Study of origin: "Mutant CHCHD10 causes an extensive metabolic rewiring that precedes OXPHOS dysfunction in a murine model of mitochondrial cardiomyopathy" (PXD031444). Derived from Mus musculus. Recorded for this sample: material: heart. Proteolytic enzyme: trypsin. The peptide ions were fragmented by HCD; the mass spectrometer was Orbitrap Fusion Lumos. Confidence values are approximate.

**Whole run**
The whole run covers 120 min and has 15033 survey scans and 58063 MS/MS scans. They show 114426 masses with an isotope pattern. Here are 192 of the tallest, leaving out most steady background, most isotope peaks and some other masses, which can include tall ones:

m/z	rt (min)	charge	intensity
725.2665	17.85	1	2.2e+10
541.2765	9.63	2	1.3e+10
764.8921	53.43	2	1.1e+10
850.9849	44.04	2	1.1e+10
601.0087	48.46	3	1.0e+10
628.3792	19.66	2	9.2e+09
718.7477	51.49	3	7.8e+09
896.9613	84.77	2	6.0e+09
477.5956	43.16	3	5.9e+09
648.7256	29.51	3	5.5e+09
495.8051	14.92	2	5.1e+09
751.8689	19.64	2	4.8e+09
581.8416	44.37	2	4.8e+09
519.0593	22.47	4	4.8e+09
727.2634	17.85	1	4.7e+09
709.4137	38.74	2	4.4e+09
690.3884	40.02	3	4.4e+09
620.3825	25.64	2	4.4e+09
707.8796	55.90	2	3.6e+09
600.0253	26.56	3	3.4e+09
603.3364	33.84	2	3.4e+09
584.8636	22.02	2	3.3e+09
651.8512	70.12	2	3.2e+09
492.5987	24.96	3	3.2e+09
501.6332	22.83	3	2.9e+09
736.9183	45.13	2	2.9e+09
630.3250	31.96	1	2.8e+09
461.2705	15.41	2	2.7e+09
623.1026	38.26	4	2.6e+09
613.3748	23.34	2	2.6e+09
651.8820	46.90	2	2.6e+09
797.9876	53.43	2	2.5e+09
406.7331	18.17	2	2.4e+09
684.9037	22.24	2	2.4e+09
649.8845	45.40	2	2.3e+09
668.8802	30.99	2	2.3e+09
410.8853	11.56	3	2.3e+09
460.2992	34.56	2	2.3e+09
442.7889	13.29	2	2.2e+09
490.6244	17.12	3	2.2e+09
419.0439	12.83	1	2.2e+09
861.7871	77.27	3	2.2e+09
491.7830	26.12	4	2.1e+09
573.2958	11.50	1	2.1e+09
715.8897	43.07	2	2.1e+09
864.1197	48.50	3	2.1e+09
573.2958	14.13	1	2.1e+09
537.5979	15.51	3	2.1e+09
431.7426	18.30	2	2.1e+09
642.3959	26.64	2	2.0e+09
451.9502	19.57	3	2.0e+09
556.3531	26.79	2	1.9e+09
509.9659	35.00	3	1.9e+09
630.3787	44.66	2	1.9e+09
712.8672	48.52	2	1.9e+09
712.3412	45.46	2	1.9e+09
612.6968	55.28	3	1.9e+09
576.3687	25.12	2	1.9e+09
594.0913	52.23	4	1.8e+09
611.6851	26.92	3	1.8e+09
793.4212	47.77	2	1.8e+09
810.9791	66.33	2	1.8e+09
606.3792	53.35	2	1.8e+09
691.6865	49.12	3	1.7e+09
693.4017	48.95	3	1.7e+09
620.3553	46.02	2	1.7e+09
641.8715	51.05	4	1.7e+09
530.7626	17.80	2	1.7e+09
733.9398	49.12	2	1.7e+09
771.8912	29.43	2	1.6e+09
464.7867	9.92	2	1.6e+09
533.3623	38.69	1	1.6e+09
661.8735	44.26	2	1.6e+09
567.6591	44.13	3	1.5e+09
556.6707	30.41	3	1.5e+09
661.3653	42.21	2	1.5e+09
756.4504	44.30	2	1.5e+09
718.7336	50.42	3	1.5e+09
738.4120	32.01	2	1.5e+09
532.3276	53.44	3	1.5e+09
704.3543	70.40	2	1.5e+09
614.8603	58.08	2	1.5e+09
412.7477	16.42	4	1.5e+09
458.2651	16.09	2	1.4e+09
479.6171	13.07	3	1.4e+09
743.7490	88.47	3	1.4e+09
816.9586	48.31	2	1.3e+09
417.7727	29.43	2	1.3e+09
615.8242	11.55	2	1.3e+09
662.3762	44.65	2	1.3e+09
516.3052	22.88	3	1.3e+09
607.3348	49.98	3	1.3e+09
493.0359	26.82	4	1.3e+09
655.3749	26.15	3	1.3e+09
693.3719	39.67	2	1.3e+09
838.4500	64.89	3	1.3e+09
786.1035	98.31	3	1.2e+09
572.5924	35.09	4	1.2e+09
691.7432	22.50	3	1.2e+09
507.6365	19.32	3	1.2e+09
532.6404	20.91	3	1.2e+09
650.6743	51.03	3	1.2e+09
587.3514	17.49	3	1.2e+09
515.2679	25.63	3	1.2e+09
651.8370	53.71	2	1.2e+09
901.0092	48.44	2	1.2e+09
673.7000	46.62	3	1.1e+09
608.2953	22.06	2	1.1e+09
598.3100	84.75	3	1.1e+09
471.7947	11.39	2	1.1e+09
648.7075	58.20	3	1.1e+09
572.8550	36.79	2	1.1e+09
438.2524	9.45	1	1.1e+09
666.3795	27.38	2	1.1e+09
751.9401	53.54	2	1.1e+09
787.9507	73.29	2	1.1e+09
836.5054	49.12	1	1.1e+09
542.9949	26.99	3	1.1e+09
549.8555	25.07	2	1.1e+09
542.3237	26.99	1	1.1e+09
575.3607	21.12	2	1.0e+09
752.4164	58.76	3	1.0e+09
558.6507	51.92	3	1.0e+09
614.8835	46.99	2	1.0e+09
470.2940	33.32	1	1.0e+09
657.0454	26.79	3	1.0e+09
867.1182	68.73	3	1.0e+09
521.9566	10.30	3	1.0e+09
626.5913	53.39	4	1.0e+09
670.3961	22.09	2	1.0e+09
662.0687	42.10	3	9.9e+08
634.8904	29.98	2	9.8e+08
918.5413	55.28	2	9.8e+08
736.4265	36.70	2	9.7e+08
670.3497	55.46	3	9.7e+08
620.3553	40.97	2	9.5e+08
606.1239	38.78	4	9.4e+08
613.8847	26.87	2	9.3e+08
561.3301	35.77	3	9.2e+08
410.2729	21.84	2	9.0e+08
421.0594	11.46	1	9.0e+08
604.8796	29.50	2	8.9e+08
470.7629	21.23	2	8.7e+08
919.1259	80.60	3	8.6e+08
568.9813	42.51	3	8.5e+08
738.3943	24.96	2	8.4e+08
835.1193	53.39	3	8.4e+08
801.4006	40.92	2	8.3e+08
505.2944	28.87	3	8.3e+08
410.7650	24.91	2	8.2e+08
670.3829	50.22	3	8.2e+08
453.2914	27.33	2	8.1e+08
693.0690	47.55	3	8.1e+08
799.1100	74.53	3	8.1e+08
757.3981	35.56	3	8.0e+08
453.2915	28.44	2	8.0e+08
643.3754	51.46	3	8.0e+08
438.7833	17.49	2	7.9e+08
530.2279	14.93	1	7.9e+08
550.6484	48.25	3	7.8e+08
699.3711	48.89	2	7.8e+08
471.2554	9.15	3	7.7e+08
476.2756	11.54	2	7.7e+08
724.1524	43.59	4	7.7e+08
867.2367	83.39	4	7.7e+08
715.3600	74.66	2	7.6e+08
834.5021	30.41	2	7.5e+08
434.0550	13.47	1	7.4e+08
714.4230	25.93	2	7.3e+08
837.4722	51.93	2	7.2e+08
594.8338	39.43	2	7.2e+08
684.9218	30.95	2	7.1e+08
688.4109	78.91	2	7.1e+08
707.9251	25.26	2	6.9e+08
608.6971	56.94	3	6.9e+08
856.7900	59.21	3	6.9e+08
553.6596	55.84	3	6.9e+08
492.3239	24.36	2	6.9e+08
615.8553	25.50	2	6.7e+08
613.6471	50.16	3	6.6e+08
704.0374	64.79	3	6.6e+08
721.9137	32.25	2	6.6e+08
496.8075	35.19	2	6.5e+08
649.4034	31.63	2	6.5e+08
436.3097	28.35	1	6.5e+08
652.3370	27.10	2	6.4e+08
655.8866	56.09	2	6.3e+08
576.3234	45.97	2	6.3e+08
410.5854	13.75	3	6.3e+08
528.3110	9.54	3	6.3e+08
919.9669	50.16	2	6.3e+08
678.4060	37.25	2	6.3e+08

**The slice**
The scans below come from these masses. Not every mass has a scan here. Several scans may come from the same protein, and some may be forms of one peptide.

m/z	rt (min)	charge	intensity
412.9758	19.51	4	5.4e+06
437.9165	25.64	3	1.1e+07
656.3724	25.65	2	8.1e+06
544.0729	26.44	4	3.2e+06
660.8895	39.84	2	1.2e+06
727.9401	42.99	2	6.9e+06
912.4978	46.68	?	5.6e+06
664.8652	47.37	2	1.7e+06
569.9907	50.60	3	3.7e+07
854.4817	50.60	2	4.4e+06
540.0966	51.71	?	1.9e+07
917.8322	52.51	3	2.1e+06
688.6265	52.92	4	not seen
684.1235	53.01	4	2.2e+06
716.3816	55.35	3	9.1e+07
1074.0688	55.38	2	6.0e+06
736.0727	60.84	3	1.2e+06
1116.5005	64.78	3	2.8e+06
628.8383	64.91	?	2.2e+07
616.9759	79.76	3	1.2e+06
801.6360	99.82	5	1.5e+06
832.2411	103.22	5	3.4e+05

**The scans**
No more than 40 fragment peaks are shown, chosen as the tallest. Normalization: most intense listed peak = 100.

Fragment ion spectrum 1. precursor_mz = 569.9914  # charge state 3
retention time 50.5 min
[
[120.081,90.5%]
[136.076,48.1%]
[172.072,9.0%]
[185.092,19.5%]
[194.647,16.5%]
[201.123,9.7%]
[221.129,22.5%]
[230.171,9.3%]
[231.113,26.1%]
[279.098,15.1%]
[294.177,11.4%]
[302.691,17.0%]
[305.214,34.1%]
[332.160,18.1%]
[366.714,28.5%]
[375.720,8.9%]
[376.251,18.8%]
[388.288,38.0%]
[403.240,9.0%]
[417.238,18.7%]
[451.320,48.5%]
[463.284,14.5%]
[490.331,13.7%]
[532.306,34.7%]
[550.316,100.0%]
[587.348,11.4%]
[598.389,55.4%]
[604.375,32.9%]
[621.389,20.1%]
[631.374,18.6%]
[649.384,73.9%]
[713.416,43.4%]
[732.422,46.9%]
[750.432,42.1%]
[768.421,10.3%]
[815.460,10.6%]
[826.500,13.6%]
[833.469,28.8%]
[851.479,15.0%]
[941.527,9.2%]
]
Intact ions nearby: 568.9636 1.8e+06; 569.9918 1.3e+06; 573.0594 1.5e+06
Fragment annotation:
y1 +K[TMTpro] 451.320
y2 +F 598.389
y3 +D 713.416
y4 +L 826.500
y5 +D 941.527
b2 +NG 172.072
b3 +K[TMTpro] 604.375
b3++ 302.691
b3-NH3 587.348
b3-NH3++ 294.177
internal-GK[TMTpro]YD 768.421
immonium F 120.081
immonium Y 136.076
intact tag 305.214
Candidate sequences:
  NGK[TMTpro]YDLDFK[TMTpro] | very high
Protein: Beta-enolase (Eno3, P21550)

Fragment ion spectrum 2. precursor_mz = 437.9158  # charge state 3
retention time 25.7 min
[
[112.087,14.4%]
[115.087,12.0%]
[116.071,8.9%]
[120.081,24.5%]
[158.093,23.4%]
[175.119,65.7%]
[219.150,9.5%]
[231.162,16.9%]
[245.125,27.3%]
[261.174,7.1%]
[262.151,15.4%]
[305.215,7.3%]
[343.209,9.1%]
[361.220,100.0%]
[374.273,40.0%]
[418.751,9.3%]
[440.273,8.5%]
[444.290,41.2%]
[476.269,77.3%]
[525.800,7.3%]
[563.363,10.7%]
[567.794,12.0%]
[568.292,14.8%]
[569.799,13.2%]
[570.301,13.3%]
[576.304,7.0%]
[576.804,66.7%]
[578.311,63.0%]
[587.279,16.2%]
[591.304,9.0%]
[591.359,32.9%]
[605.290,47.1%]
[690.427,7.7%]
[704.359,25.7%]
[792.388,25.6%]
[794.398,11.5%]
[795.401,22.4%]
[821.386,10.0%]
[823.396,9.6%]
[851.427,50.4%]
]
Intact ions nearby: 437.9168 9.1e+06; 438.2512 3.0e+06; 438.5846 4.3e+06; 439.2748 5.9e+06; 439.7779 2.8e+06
Fragment annotation:
y1 +R 175.119
y2 +S 262.151
y3 +V 361.220
y5 +ED 605.290
y6 +V 704.359
y7 +F 851.427
b1++ +[TMTpro]-R 231.162
b4++ +FVE 418.751
b5++ +D 476.269
b6++ +V 525.800
y1-NH3 158.093
y2-NH3 245.125
y3-H2O 343.209
y5-H2O 587.279
b2-NH3 591.359
b3-NH3 690.427
immonium R-NH3 112.087
immonium F 120.081
intact tag 305.215
Candidate sequences:
  [TMTpro]-RFVEDVSR | very high
Protein: Collagen alpha-2(VI) chain (Col6a2, Q02788)

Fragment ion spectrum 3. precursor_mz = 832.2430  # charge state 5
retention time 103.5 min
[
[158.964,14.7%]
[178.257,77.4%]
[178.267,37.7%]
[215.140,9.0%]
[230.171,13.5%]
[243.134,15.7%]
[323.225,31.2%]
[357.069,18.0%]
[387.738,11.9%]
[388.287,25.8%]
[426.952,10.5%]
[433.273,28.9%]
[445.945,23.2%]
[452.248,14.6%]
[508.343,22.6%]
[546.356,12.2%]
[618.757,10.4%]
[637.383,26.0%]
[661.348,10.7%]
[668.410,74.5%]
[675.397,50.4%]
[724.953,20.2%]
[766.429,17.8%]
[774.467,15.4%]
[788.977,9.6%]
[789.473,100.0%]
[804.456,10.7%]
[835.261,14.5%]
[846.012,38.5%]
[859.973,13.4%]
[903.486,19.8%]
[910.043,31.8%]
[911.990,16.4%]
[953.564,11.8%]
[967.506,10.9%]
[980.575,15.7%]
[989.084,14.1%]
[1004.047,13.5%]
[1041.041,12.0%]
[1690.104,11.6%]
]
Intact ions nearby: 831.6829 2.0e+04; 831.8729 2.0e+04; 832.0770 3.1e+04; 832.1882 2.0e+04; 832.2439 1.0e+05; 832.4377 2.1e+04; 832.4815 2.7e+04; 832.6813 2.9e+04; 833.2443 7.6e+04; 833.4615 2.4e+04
Fragment annotation:
y3 +WHK[TMTpro] 774.467
y3++ 387.738
y4 +E 903.486
y4++ 452.248
b1 +[TMTpro]-Q 433.273
b2 +L 546.356
b14++ 911.990
y11-H2O++ 1041.041
Candidate sequences:
  [TMTpro]-QLPNHRVLVM[Oxidation]EGAGHPC[Carbamidomethyl]YLDK[TMTpro]PDEWHK[TMTpro] at M+2 | very low
  [TMTpro]-QLPNH[Oxidation]RVLVMEGAGHPC[Carbamidomethyl]YLDK[TMTpro]PDEWHK[TMTpro] at M+2 | very low
  [TMTpro]-QLP[Oxidation]NHRVLVMEGAGHPC[Carbamidomethyl]YLDK[TMTpro]PDEWHK[TMTpro] at M+2 | very low
Too few site-determining ions to place the modification firmly.
Protein: Putative protein-lysine deacylase ABHD14B (Abhd14b, Q8VCR7), if the peptide is right

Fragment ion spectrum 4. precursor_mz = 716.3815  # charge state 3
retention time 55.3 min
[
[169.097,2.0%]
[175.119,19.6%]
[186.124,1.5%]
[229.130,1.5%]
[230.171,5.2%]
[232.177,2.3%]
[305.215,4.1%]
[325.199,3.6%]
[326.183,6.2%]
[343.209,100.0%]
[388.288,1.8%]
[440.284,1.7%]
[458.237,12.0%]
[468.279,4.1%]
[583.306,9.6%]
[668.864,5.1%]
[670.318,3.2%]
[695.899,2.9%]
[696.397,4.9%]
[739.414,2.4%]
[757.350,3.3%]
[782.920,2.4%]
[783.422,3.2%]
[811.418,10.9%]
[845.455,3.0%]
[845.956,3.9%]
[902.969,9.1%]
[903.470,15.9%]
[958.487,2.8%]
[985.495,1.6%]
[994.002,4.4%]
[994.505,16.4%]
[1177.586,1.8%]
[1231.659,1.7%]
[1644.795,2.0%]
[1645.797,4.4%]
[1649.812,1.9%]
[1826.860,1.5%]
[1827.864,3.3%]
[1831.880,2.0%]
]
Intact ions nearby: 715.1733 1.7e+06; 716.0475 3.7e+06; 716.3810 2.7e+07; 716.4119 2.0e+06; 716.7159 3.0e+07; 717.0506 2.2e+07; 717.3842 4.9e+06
Fragment annotation:
y1 +R 175.119
y3 +PA 343.209
y4 +D 458.237
y6 +PD 670.318
y7 +S 757.350
y9++ +FK[TMTpro] 668.864
y11++ +LD 782.920
b1 +[TMTpro]-Y 468.279
b2 +D 583.306
b3 +L 696.397
b4 +D 811.418
b5 +F 958.487
b6++ +K[TMTpro] 695.899
b7++ +S 739.414
b9++ +PD 845.455
b10++ +D 902.969
y2-NH3 229.130
y3-H2O 325.199
y3-NH3 326.183
a1 440.284
a4 783.422
internal-PA 169.097
intact tag 305.215
b9++ isotope 845.956
b10++ isotope 903.470
Candidate sequences:
  [TMTpro]-YDLDFK[TMTpro]SPDDPAR | very high
Protein: Beta-enolase (Eno3, P21550)

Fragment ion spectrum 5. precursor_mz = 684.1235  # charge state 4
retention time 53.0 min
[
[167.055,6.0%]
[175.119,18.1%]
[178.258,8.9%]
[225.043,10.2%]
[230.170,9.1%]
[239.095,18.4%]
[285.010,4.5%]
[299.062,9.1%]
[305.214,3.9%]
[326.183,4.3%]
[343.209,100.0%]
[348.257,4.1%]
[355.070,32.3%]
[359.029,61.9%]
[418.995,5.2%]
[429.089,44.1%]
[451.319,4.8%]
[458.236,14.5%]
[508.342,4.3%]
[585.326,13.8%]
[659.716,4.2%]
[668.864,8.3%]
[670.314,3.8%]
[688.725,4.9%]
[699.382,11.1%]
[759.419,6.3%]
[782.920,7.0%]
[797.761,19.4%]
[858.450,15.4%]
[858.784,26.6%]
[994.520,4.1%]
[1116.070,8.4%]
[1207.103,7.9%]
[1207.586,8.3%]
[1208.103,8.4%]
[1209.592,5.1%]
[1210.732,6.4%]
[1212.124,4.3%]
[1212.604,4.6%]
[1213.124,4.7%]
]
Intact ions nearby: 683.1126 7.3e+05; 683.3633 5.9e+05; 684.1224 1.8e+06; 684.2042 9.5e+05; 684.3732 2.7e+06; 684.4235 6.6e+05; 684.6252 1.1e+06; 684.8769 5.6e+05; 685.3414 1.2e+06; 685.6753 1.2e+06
Fragment annotation:
y1 +R 175.119
y3 +PA 343.209
y4 +D 458.236
y6 +PD 670.314
y9++ +FK[TMTpro]S 668.864
y11++ +LD 782.920
b5++ 585.326
b7++ +LD 699.382
b9+++ +FK[TMTpro] 659.716
b10+++ +S 688.725
b12+++ +PD 759.419
b13+++ +D 797.761
y3-NH3 326.183
intact tag 305.214
Candidate sequences:
  [TMTpro]-N[Ammonia-loss]GK[TMTpro]YDLDFK[TMTpro]SPDDPAR | very low
Protein: Beta-enolase (Eno3, P21550), if the peptide is right

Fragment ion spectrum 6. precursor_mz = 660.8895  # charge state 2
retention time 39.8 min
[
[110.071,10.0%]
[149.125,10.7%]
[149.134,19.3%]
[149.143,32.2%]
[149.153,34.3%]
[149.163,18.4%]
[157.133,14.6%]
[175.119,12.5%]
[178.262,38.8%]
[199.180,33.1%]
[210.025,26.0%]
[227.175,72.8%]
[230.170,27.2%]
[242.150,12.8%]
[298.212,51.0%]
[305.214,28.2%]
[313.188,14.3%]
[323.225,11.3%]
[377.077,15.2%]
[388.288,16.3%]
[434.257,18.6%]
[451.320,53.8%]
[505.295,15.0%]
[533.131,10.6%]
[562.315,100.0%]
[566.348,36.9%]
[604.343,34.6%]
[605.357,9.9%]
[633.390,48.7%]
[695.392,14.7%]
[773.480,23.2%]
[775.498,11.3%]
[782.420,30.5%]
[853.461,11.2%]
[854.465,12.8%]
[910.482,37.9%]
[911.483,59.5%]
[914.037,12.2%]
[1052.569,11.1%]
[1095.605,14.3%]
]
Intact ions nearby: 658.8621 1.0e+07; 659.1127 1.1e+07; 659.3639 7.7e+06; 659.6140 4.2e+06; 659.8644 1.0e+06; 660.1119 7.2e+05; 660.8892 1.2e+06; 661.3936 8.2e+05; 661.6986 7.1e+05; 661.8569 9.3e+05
Fragment annotation:
y1 +K[TMTpro] 451.320
y2 +D 566.348
y3 +E 695.392
y9++ 604.343
b3 +LAL 298.212
a2 157.133
intact tag 305.214
Candidate sequences:
  LALGGLTEDK[TMTpro] | high
  LLAGGLTEDK[TMTpro] | very low
The order of two neighbouring residues is in doubt.
Protein: Golgb1 protein (Golgb1, B2RWW2)

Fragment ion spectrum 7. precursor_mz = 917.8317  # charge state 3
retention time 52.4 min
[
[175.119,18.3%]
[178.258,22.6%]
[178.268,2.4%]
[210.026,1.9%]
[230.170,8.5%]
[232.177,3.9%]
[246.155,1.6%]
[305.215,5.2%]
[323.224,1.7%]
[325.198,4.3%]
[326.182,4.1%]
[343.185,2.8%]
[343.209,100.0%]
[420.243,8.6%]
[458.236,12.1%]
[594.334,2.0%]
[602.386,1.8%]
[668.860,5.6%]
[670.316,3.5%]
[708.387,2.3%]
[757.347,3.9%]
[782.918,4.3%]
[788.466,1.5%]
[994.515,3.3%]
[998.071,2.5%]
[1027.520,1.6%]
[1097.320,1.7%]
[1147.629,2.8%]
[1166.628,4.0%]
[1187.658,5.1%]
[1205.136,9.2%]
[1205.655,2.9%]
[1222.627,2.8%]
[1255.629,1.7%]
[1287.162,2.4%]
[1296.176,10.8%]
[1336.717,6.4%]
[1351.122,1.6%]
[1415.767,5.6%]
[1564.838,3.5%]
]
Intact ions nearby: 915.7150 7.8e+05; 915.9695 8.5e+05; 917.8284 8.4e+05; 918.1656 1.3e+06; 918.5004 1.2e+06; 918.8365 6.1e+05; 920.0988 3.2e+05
Compared with scan 4, the neutral mass is about 604.35 Da heavier. Shared peaks include scan 4's y1, y3, y4, y6, y7, y9++ and y11++. Moved by the same mass, divided by the ion's charge: that scan's b2 to 1187.658 (b5 here), b4 to 1415.767 (b7 here), b6++ to 998.071 (b9++ here), b9++ to 1147.629 (b12++ here), b10++ to 1205.136 (b13++ here).
Fragment annotation:
y1 +R 175.119
y2 +A 246.155
y3 +P 343.209
y4 +D 458.236
y6 +PD 670.316
y7 +S 757.347
y9 +FK[TMTpro] 1336.717
y9++ 668.860
y11 +LD 1564.838
y11++ 782.918
y15++ 1166.628
b1 +[TMTpro]-N[Deamidated] 420.243
b5 1187.658
b5++ 594.334
b7 +LD 1415.767
b7++ 708.387
b9++ +FK[TMTpro] 998.071
b12++ +SPD 1147.629
b13++ +D 1205.136
y3-H2O 325.198
y3-NH3 326.182
intact tag 305.215
Candidate sequences:
  [TMTpro]-N[Deamidated]GK[TMTpro]YDLDFK[TMTpro]SPDDPAR | very high
Protein: Beta-enolase (Eno3, P21550)

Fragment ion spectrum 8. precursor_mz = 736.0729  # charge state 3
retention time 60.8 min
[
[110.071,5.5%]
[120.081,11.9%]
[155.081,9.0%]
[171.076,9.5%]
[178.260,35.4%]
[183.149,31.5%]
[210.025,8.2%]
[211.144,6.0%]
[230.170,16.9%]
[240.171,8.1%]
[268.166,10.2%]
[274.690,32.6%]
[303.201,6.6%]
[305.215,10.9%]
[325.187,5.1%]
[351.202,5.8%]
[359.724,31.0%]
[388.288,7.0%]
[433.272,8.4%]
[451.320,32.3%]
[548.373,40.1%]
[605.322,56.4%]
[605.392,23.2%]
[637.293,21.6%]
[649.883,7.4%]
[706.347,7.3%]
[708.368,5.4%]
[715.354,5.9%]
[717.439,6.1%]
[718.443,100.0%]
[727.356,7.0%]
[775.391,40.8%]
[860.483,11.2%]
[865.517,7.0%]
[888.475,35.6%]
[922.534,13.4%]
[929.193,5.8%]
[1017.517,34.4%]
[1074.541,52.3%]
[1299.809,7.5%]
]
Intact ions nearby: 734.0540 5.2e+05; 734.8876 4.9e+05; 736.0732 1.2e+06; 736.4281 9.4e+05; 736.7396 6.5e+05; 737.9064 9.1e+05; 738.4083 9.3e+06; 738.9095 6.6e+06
Fragment annotation:
y1 +K[TMTpro] 451.320
y2 +P 548.373
y2++ 274.690
y3 +G 605.392
y3++ 303.201
y4 +P[Oxidation] 718.443
y4++ 359.724
y5 +F 865.517
y6 +G 922.534
b1 +[TMTpro]-Q 433.272
b3 +GD 605.322
b5 +P[Oxidation]G 775.391
b6 +I 888.475
b7 +E 1017.517
b8 +G 1074.541
a6 860.483
internal-GP 155.081
internal-P[Oxidation]G 171.076
internal-PI-CO 183.149
internal-PI 211.144
internal-GPI 268.166
internal-GPIG 325.187
immonium F 120.081
intact tag 305.215
Candidate sequences:
  [TMTpro]-QGDP[Oxidation]GIEGPIGFP[Oxidation]GPK[TMTpro] | moderate
Protein: Collagen alpha-2(VI) chain (Col6a2, Q02788), if the peptide is right

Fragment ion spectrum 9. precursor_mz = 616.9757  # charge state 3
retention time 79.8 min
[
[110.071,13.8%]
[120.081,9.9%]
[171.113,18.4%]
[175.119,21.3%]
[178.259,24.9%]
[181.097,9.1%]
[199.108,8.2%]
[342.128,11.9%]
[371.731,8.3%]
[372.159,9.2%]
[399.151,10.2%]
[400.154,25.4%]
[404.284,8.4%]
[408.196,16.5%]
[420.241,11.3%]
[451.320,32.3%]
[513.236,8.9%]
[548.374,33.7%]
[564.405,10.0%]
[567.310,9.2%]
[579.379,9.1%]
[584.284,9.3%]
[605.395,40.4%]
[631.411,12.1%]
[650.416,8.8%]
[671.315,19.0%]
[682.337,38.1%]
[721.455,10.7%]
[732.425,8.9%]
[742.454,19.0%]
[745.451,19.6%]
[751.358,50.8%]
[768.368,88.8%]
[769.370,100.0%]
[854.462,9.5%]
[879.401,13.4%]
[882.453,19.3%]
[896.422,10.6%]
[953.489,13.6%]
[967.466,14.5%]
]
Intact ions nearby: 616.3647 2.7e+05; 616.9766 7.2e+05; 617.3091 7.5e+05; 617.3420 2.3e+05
Fragment annotation:
y1 +R 175.119
y4 +FFD 584.284
y5 +S 671.315
y6 +P 768.368
y7 +Q 896.422
y8 +A 967.466
b1 +[TMTpro]-D 420.241
b2 +F 567.310
b3 +D 682.337
b4 +S 769.370
b5 +L 882.453
b6 +A 953.489
y7-NH3 879.401
b4-H2O 751.358
a5 854.462
immonium F 120.081
Candidate sequences:
  [TMTpro]-DFDSLAQPSFFDR | very high
Protein: Collagen alpha-2(VI) chain (Col6a2, Q02788)

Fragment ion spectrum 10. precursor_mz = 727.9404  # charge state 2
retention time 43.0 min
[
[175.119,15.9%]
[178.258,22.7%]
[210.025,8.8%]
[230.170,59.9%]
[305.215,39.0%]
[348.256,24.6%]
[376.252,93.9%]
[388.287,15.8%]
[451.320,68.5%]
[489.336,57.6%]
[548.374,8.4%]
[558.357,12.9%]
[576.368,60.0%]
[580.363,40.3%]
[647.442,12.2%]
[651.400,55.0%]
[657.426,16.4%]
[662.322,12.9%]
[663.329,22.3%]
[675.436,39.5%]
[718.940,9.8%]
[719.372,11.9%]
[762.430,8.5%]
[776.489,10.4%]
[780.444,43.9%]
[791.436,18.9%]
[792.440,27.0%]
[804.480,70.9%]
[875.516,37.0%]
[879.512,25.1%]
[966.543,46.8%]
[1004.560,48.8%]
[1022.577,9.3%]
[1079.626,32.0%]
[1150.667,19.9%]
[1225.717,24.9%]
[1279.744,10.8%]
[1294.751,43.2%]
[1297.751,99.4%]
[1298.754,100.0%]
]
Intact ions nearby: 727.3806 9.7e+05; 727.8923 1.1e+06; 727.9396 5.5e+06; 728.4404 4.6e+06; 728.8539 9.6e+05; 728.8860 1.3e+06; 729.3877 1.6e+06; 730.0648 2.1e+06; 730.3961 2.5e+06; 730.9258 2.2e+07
Fragment annotation:
y1 +K[TMTpro] 451.320
y2 +E 580.363
y3 +A 651.400
y4 +E 780.444
y5 +V 879.512
y6 +S 966.543
y7 +L 1079.626
b1 +[TMTpro]-A 376.252
b2 +L 489.336
b3 +S 576.368
b4 +V 675.436
b5 +E 804.480
b6 +A 875.516
b7 +E 1004.560
y4-H2O 762.430
b3-H2O 558.357
b4-H2O 657.426
a1 348.256
a3 548.374
a4 647.442
a5 776.489
precursor-H2O++ 718.940
intact tag 305.215
Candidate sequences:
  [TMTpro]-ALSVEAEK[TMTpro] | very high
Protein: RNA-binding protein Ro60 (RO60, O08848)

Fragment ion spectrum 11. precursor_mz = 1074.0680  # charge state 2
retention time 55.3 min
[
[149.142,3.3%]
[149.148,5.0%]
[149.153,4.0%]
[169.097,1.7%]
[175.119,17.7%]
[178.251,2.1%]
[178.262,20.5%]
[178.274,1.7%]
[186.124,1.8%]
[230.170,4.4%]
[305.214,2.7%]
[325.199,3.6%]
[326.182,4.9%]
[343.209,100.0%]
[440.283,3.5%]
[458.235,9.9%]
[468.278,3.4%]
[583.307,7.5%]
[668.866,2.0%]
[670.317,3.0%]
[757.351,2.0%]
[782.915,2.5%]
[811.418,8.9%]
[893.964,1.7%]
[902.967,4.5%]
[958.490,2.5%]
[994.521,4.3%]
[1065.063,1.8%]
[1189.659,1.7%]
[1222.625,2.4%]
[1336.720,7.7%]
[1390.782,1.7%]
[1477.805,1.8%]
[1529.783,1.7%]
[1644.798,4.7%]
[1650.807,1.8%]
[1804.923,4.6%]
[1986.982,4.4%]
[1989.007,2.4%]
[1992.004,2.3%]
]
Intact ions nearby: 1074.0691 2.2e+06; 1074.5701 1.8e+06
Same neutral mass as scan 4, at another charge and at about the same time. Shared peaks include scan 4's b10++, y1, y3, y4, y6, y7, y9++ and y11++.
Fragment annotation:
y1 +R 175.119
y3 +PA 343.209
y4 +D 458.235
y6 +PD 670.317
y7 +S 757.351
y8 +K[TMTpro] 1189.659
y9 +F 1336.720
y9++ 668.866
y11++ +LD 782.915
b1 +[TMTpro]-Y 468.278
b2 +D 583.307
b4 +LD 811.418
b5 +F 958.490
b6 +K[TMTpro] 1390.782
b7 +S 1477.805
b10 +PDD 1804.923
b10++ 902.967
y3-H2O 325.199
y3-NH3 326.182
b10-H2O++ 893.964
a1 440.283
precursor-H2O++ 1065.063
internal-PA 169.097
intact tag 305.214
Candidate sequences:
  [TMTpro]-YDLDFK[TMTpro]SPDDPAR | very high
Protein: Beta-enolase (Eno3, P21550)

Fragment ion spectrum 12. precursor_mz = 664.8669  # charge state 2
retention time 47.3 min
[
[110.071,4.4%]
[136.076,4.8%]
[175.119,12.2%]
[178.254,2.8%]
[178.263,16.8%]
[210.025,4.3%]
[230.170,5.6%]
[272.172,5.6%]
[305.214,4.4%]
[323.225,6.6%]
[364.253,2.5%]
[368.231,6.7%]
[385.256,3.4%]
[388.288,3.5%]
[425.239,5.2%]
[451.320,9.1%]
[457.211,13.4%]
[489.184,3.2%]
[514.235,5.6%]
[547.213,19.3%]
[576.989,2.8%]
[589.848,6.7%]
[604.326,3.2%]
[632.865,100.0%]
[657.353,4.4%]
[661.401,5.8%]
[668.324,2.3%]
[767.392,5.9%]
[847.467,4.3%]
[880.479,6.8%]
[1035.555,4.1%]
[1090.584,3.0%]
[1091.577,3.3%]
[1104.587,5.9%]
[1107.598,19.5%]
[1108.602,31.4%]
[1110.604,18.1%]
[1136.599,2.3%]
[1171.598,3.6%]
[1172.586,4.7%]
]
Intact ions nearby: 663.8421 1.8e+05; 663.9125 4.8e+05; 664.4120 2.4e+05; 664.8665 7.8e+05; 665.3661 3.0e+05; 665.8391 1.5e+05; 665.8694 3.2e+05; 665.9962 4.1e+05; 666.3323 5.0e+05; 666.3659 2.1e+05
Fragment annotation:
y1 +R 175.119
y3 +PL 385.256
y5 +YL 661.401
b3 +[TMTpro]-SM[Oxidation]E 668.324
y3-NH3 368.231
b3-CH4SO 604.326
b4-CH4SO 767.392
b5-CH4SO 880.479
b7-H2O 1136.599
a1 364.253
precursor-CH4SO++ 632.865
immonium Y 136.076
intact tag 305.214
Candidate sequences:
  [TMTpro]-SM[Oxidation]EYLPLR | high
Protein: Dephospho-CoA kinase domain-containing protein (Dcakd, Q8BHC4)

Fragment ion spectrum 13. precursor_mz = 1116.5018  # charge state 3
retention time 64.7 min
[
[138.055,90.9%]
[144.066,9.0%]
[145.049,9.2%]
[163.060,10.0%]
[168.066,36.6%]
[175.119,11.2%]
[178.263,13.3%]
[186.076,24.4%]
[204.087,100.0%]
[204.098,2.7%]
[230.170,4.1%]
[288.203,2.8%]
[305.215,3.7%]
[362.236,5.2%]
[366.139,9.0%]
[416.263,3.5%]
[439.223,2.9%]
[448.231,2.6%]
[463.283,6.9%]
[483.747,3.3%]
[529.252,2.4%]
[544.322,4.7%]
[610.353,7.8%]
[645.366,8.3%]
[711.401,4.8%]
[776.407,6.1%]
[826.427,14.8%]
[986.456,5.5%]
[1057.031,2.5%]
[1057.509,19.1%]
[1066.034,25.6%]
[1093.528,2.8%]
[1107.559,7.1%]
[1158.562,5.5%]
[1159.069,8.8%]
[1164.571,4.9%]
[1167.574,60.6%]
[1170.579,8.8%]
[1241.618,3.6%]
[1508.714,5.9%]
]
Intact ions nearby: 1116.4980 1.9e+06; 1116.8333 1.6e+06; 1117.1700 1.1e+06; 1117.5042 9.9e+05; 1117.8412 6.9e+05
Fragment annotation:
y1 +R 175.119
y2 +I 288.203
y3 +Q 416.263
y4 +Q 544.322
y5 +T 645.366
y6 +M 776.407
b1 +[TMTpro]-G 362.236
b2 +T 463.283
b3 +F 610.353
b4 +T 711.401
b5 +D 826.427
b6 +C[Carbamidomethyl] 986.456
b8 +AL 1170.579
b9 +A 1241.618
ox HexNAc fragment 138.055
ox HexNAc fragment 144.066
ox HexNAc-2H2O 168.066
ox HexNAc-H2O 186.076
ox HexNAc 204.087
ox HexHexNAc 366.139
Y0++ 1066.034
Y1++ 1167.574
intact tag 305.215
Candidate sequences:
  [TMTpro]-GTFTDC[Carbamidomethyl]ALAN[Glycan:HexNAc2Hex5]MTQQIR | high
Protein: Collagen alpha-2(VI) chain (Col6a2, Q02788)

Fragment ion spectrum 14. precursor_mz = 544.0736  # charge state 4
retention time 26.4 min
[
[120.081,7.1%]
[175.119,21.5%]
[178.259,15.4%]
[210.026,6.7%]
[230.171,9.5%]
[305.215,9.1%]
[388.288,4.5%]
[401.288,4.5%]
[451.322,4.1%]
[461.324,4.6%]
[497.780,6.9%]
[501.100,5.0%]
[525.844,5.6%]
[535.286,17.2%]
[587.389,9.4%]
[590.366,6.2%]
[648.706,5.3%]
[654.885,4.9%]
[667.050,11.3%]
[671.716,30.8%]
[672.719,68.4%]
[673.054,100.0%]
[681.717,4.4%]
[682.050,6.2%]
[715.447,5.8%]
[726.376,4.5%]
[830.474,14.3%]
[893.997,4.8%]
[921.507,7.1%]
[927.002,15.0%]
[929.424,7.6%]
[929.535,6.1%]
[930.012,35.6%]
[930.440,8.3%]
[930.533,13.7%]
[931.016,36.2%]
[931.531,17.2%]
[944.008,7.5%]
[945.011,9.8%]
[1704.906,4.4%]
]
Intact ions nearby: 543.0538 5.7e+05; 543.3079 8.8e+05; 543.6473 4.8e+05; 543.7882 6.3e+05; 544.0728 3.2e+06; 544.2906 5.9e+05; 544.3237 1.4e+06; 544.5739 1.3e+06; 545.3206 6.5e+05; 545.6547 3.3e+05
Fragment annotation:
y1 +R 175.119
y5++ 497.780
b3++ +[TMTpro]-ALK[TMTpro] 461.324
b4++ +E 525.844
b5++ +E 590.366
b6++ +E 654.885
b9+++ +EK[TMTpro]E 667.050
intact tag 305.215
Candidate sequences:
  [TMTpro]-ALK[TMTpro]EEEEK[TMTpro]ER | high
Protein: Ribonucleoside-diphosphate reductase large subunit (Rrm1, P07742)

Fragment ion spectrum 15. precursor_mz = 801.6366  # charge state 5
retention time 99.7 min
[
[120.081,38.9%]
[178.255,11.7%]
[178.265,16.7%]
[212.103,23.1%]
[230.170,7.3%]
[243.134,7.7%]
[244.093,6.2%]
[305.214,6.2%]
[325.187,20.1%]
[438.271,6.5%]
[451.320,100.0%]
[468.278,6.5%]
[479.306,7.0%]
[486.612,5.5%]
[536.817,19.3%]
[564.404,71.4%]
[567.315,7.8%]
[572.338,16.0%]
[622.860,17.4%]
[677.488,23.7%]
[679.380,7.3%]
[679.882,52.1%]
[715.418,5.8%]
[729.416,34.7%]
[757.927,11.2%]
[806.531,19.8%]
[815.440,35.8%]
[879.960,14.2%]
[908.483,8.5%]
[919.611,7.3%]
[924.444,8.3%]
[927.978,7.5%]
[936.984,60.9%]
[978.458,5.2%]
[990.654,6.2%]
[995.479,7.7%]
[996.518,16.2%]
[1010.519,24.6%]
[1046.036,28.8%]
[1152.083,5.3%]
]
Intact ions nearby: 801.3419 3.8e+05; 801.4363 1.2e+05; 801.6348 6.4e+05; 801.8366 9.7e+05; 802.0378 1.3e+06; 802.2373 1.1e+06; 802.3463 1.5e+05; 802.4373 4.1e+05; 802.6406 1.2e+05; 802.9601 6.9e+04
Fragment annotation:
y1 +K[TMTpro] 451.320
y2 +L 564.404
y3 +L 677.488
y4 +E 806.531
y5 +L 919.611
y6 +A 990.654
b1 +[TMTpro]-Y 468.278
b3++ +GK[TMTpro] 479.306
b4++ +D 536.817
b5++ +A 572.338
b6++ +T 622.860
b7++ +N 679.882
b8++ +V 729.416
b9++ +G 757.927
b10++ +D 815.440
b11++ +E 879.960
b13++ +GG 936.984
b14++ +F 1010.519
b15++ +A 1046.036
b13-H2O++ 927.978
internal-PN 212.103
internal-LE 243.134
internal-EN 244.093
internal-PNI 325.187
internal-PNIL 438.271
internal-PNILE 567.315
immonium F 120.081
intact tag 305.214
Candidate sequences:
  [TMTpro]-YGK[TMTpro]DATNVGDEGGFAPNILENNEALELLK[TMTpro] | very high
Protein: Beta-enolase (Eno3, P21550)

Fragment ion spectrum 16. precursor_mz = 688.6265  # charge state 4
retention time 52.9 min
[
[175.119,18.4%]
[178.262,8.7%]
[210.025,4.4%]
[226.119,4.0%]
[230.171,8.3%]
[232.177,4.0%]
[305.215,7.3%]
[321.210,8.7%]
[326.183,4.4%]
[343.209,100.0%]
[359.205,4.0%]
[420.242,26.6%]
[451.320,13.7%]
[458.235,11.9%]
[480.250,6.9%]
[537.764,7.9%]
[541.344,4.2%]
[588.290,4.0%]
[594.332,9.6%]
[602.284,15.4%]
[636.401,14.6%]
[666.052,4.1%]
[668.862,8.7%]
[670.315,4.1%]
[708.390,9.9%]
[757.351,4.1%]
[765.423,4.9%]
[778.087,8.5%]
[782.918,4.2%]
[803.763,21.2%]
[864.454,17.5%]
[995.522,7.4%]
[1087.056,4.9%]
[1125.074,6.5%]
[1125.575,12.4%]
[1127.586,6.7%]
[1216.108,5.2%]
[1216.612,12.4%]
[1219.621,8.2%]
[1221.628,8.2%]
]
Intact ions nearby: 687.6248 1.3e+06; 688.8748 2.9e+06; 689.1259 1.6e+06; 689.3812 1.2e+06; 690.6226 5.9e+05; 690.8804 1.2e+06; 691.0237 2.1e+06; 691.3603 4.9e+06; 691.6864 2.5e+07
Same neutral mass as scan 7, in a different charge state and at about the same time. The peaks in common include that scan's b7++, y1, y3, y4, y6, y7, y9++ and y11++.
Fragment annotation:
y1 +R 175.119
y3 +PA 343.209
y4 +D 458.235
y6 +PD 670.315
y7 +S 757.351
y9++ +FK[TMTpro] 668.862
y11++ +LD 782.918
y15+++ 778.087
b1 +[TMTpro]-N[Deamidated] 420.242
b5++ 594.332
b7++ +LD 708.390
b12+++ 765.423
b13+++ +D 803.763
y3-NH3 326.183
intact tag 305.215
Candidate sequences:
  [TMTpro]-N[Deamidated]GK[TMTpro]YDLDFK[TMTpro]SPDDPAR | very high
Protein: Beta-enolase (Eno3, P21550)

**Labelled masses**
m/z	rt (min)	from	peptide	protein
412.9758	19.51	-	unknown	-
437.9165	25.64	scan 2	[TMTpro]-RFVEDVSR	Col6a2
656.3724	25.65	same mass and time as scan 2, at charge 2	[TMTpro]-RFVEDVSR	Col6a2
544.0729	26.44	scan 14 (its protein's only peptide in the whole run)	[TMTpro]-ALK[TMTpro]EEEEK[TMTpro]ER	Rrm1 (rests on one peptide)
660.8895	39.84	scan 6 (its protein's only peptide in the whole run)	LALGGLTEDK[TMTpro]	Golgb1 (rests on one peptide)
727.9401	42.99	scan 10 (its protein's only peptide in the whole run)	[TMTpro]-ALSVEAEK[TMTpro]	RO60 (rests on one peptide)
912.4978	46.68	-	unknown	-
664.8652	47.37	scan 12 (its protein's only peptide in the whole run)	[TMTpro]-SM[Oxidation]EYLPLR	Dcakd (rests on one peptide)
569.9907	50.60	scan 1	NGK[TMTpro]YDLDFK[TMTpro]	Eno3
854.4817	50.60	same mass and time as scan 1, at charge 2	NGK[TMTpro]YDLDFK[TMTpro]	Eno3
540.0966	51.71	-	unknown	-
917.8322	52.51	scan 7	[TMTpro]-N[Deamidated]GK[TMTpro]YDLDFK[TMTpro]SPDDPAR	Eno3
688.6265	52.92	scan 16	[TMTpro]-N[Deamidated]GK[TMTpro]YDLDFK[TMTpro]SPDDPAR	Eno3
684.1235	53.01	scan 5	[TMTpro]-N[Ammonia-loss]GK[TMTpro]YDLDFK[TMTpro]SPDDPAR (only a guess)	Eno3, if the peptide is right
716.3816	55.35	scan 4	[TMTpro]-YDLDFK[TMTpro]SPDDPAR	Eno3
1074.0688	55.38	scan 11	[TMTpro]-YDLDFK[TMTpro]SPDDPAR	Eno3
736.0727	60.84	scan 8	[TMTpro]-QGDP[Oxidation]GIEGPIGFP[Oxidation]GPK[TMTpro] (uncertain)	Col6a2, if the peptide is right
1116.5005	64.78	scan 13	[TMTpro]-GTFTDC[Carbamidomethyl]ALAN[Glycan:HexNAc2Hex5]MTQQIR	Col6a2
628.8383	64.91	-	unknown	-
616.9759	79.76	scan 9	[TMTpro]-DFDSLAQPSFFDR	Col6a2
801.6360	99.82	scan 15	[TMTpro]-YGK[TMTpro]DATNVGDEGGFAPNILENNEALELLK[TMTpro]	Eno3
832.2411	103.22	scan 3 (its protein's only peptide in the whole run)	[TMTpro]-QLPNHRVLVM[Oxidation]EGAGHPC[Carbamidomethyl]YLDK[TMTpro]PDEWHK[TMTpro] at M+2 (only a guess)	Abhd14b, if the peptide is right (rests on one peptide)

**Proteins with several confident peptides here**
- Scans 1, 4, 7, 11, 15 and 16: 4 peptides of Beta-enolase (Eno3, P21550). These scans cover residues 200-228 and 254-269 of its 434 residues. Scan 5 may belong here too.
- Scans 2, 9 and 13: 3 peptides of Collagen alpha-2(VI) chain (Col6a2, Q02788). These scans cover residues 146-161, 869-876 and 1016-1028 of its 1034 residues. Scan 8 may belong here too.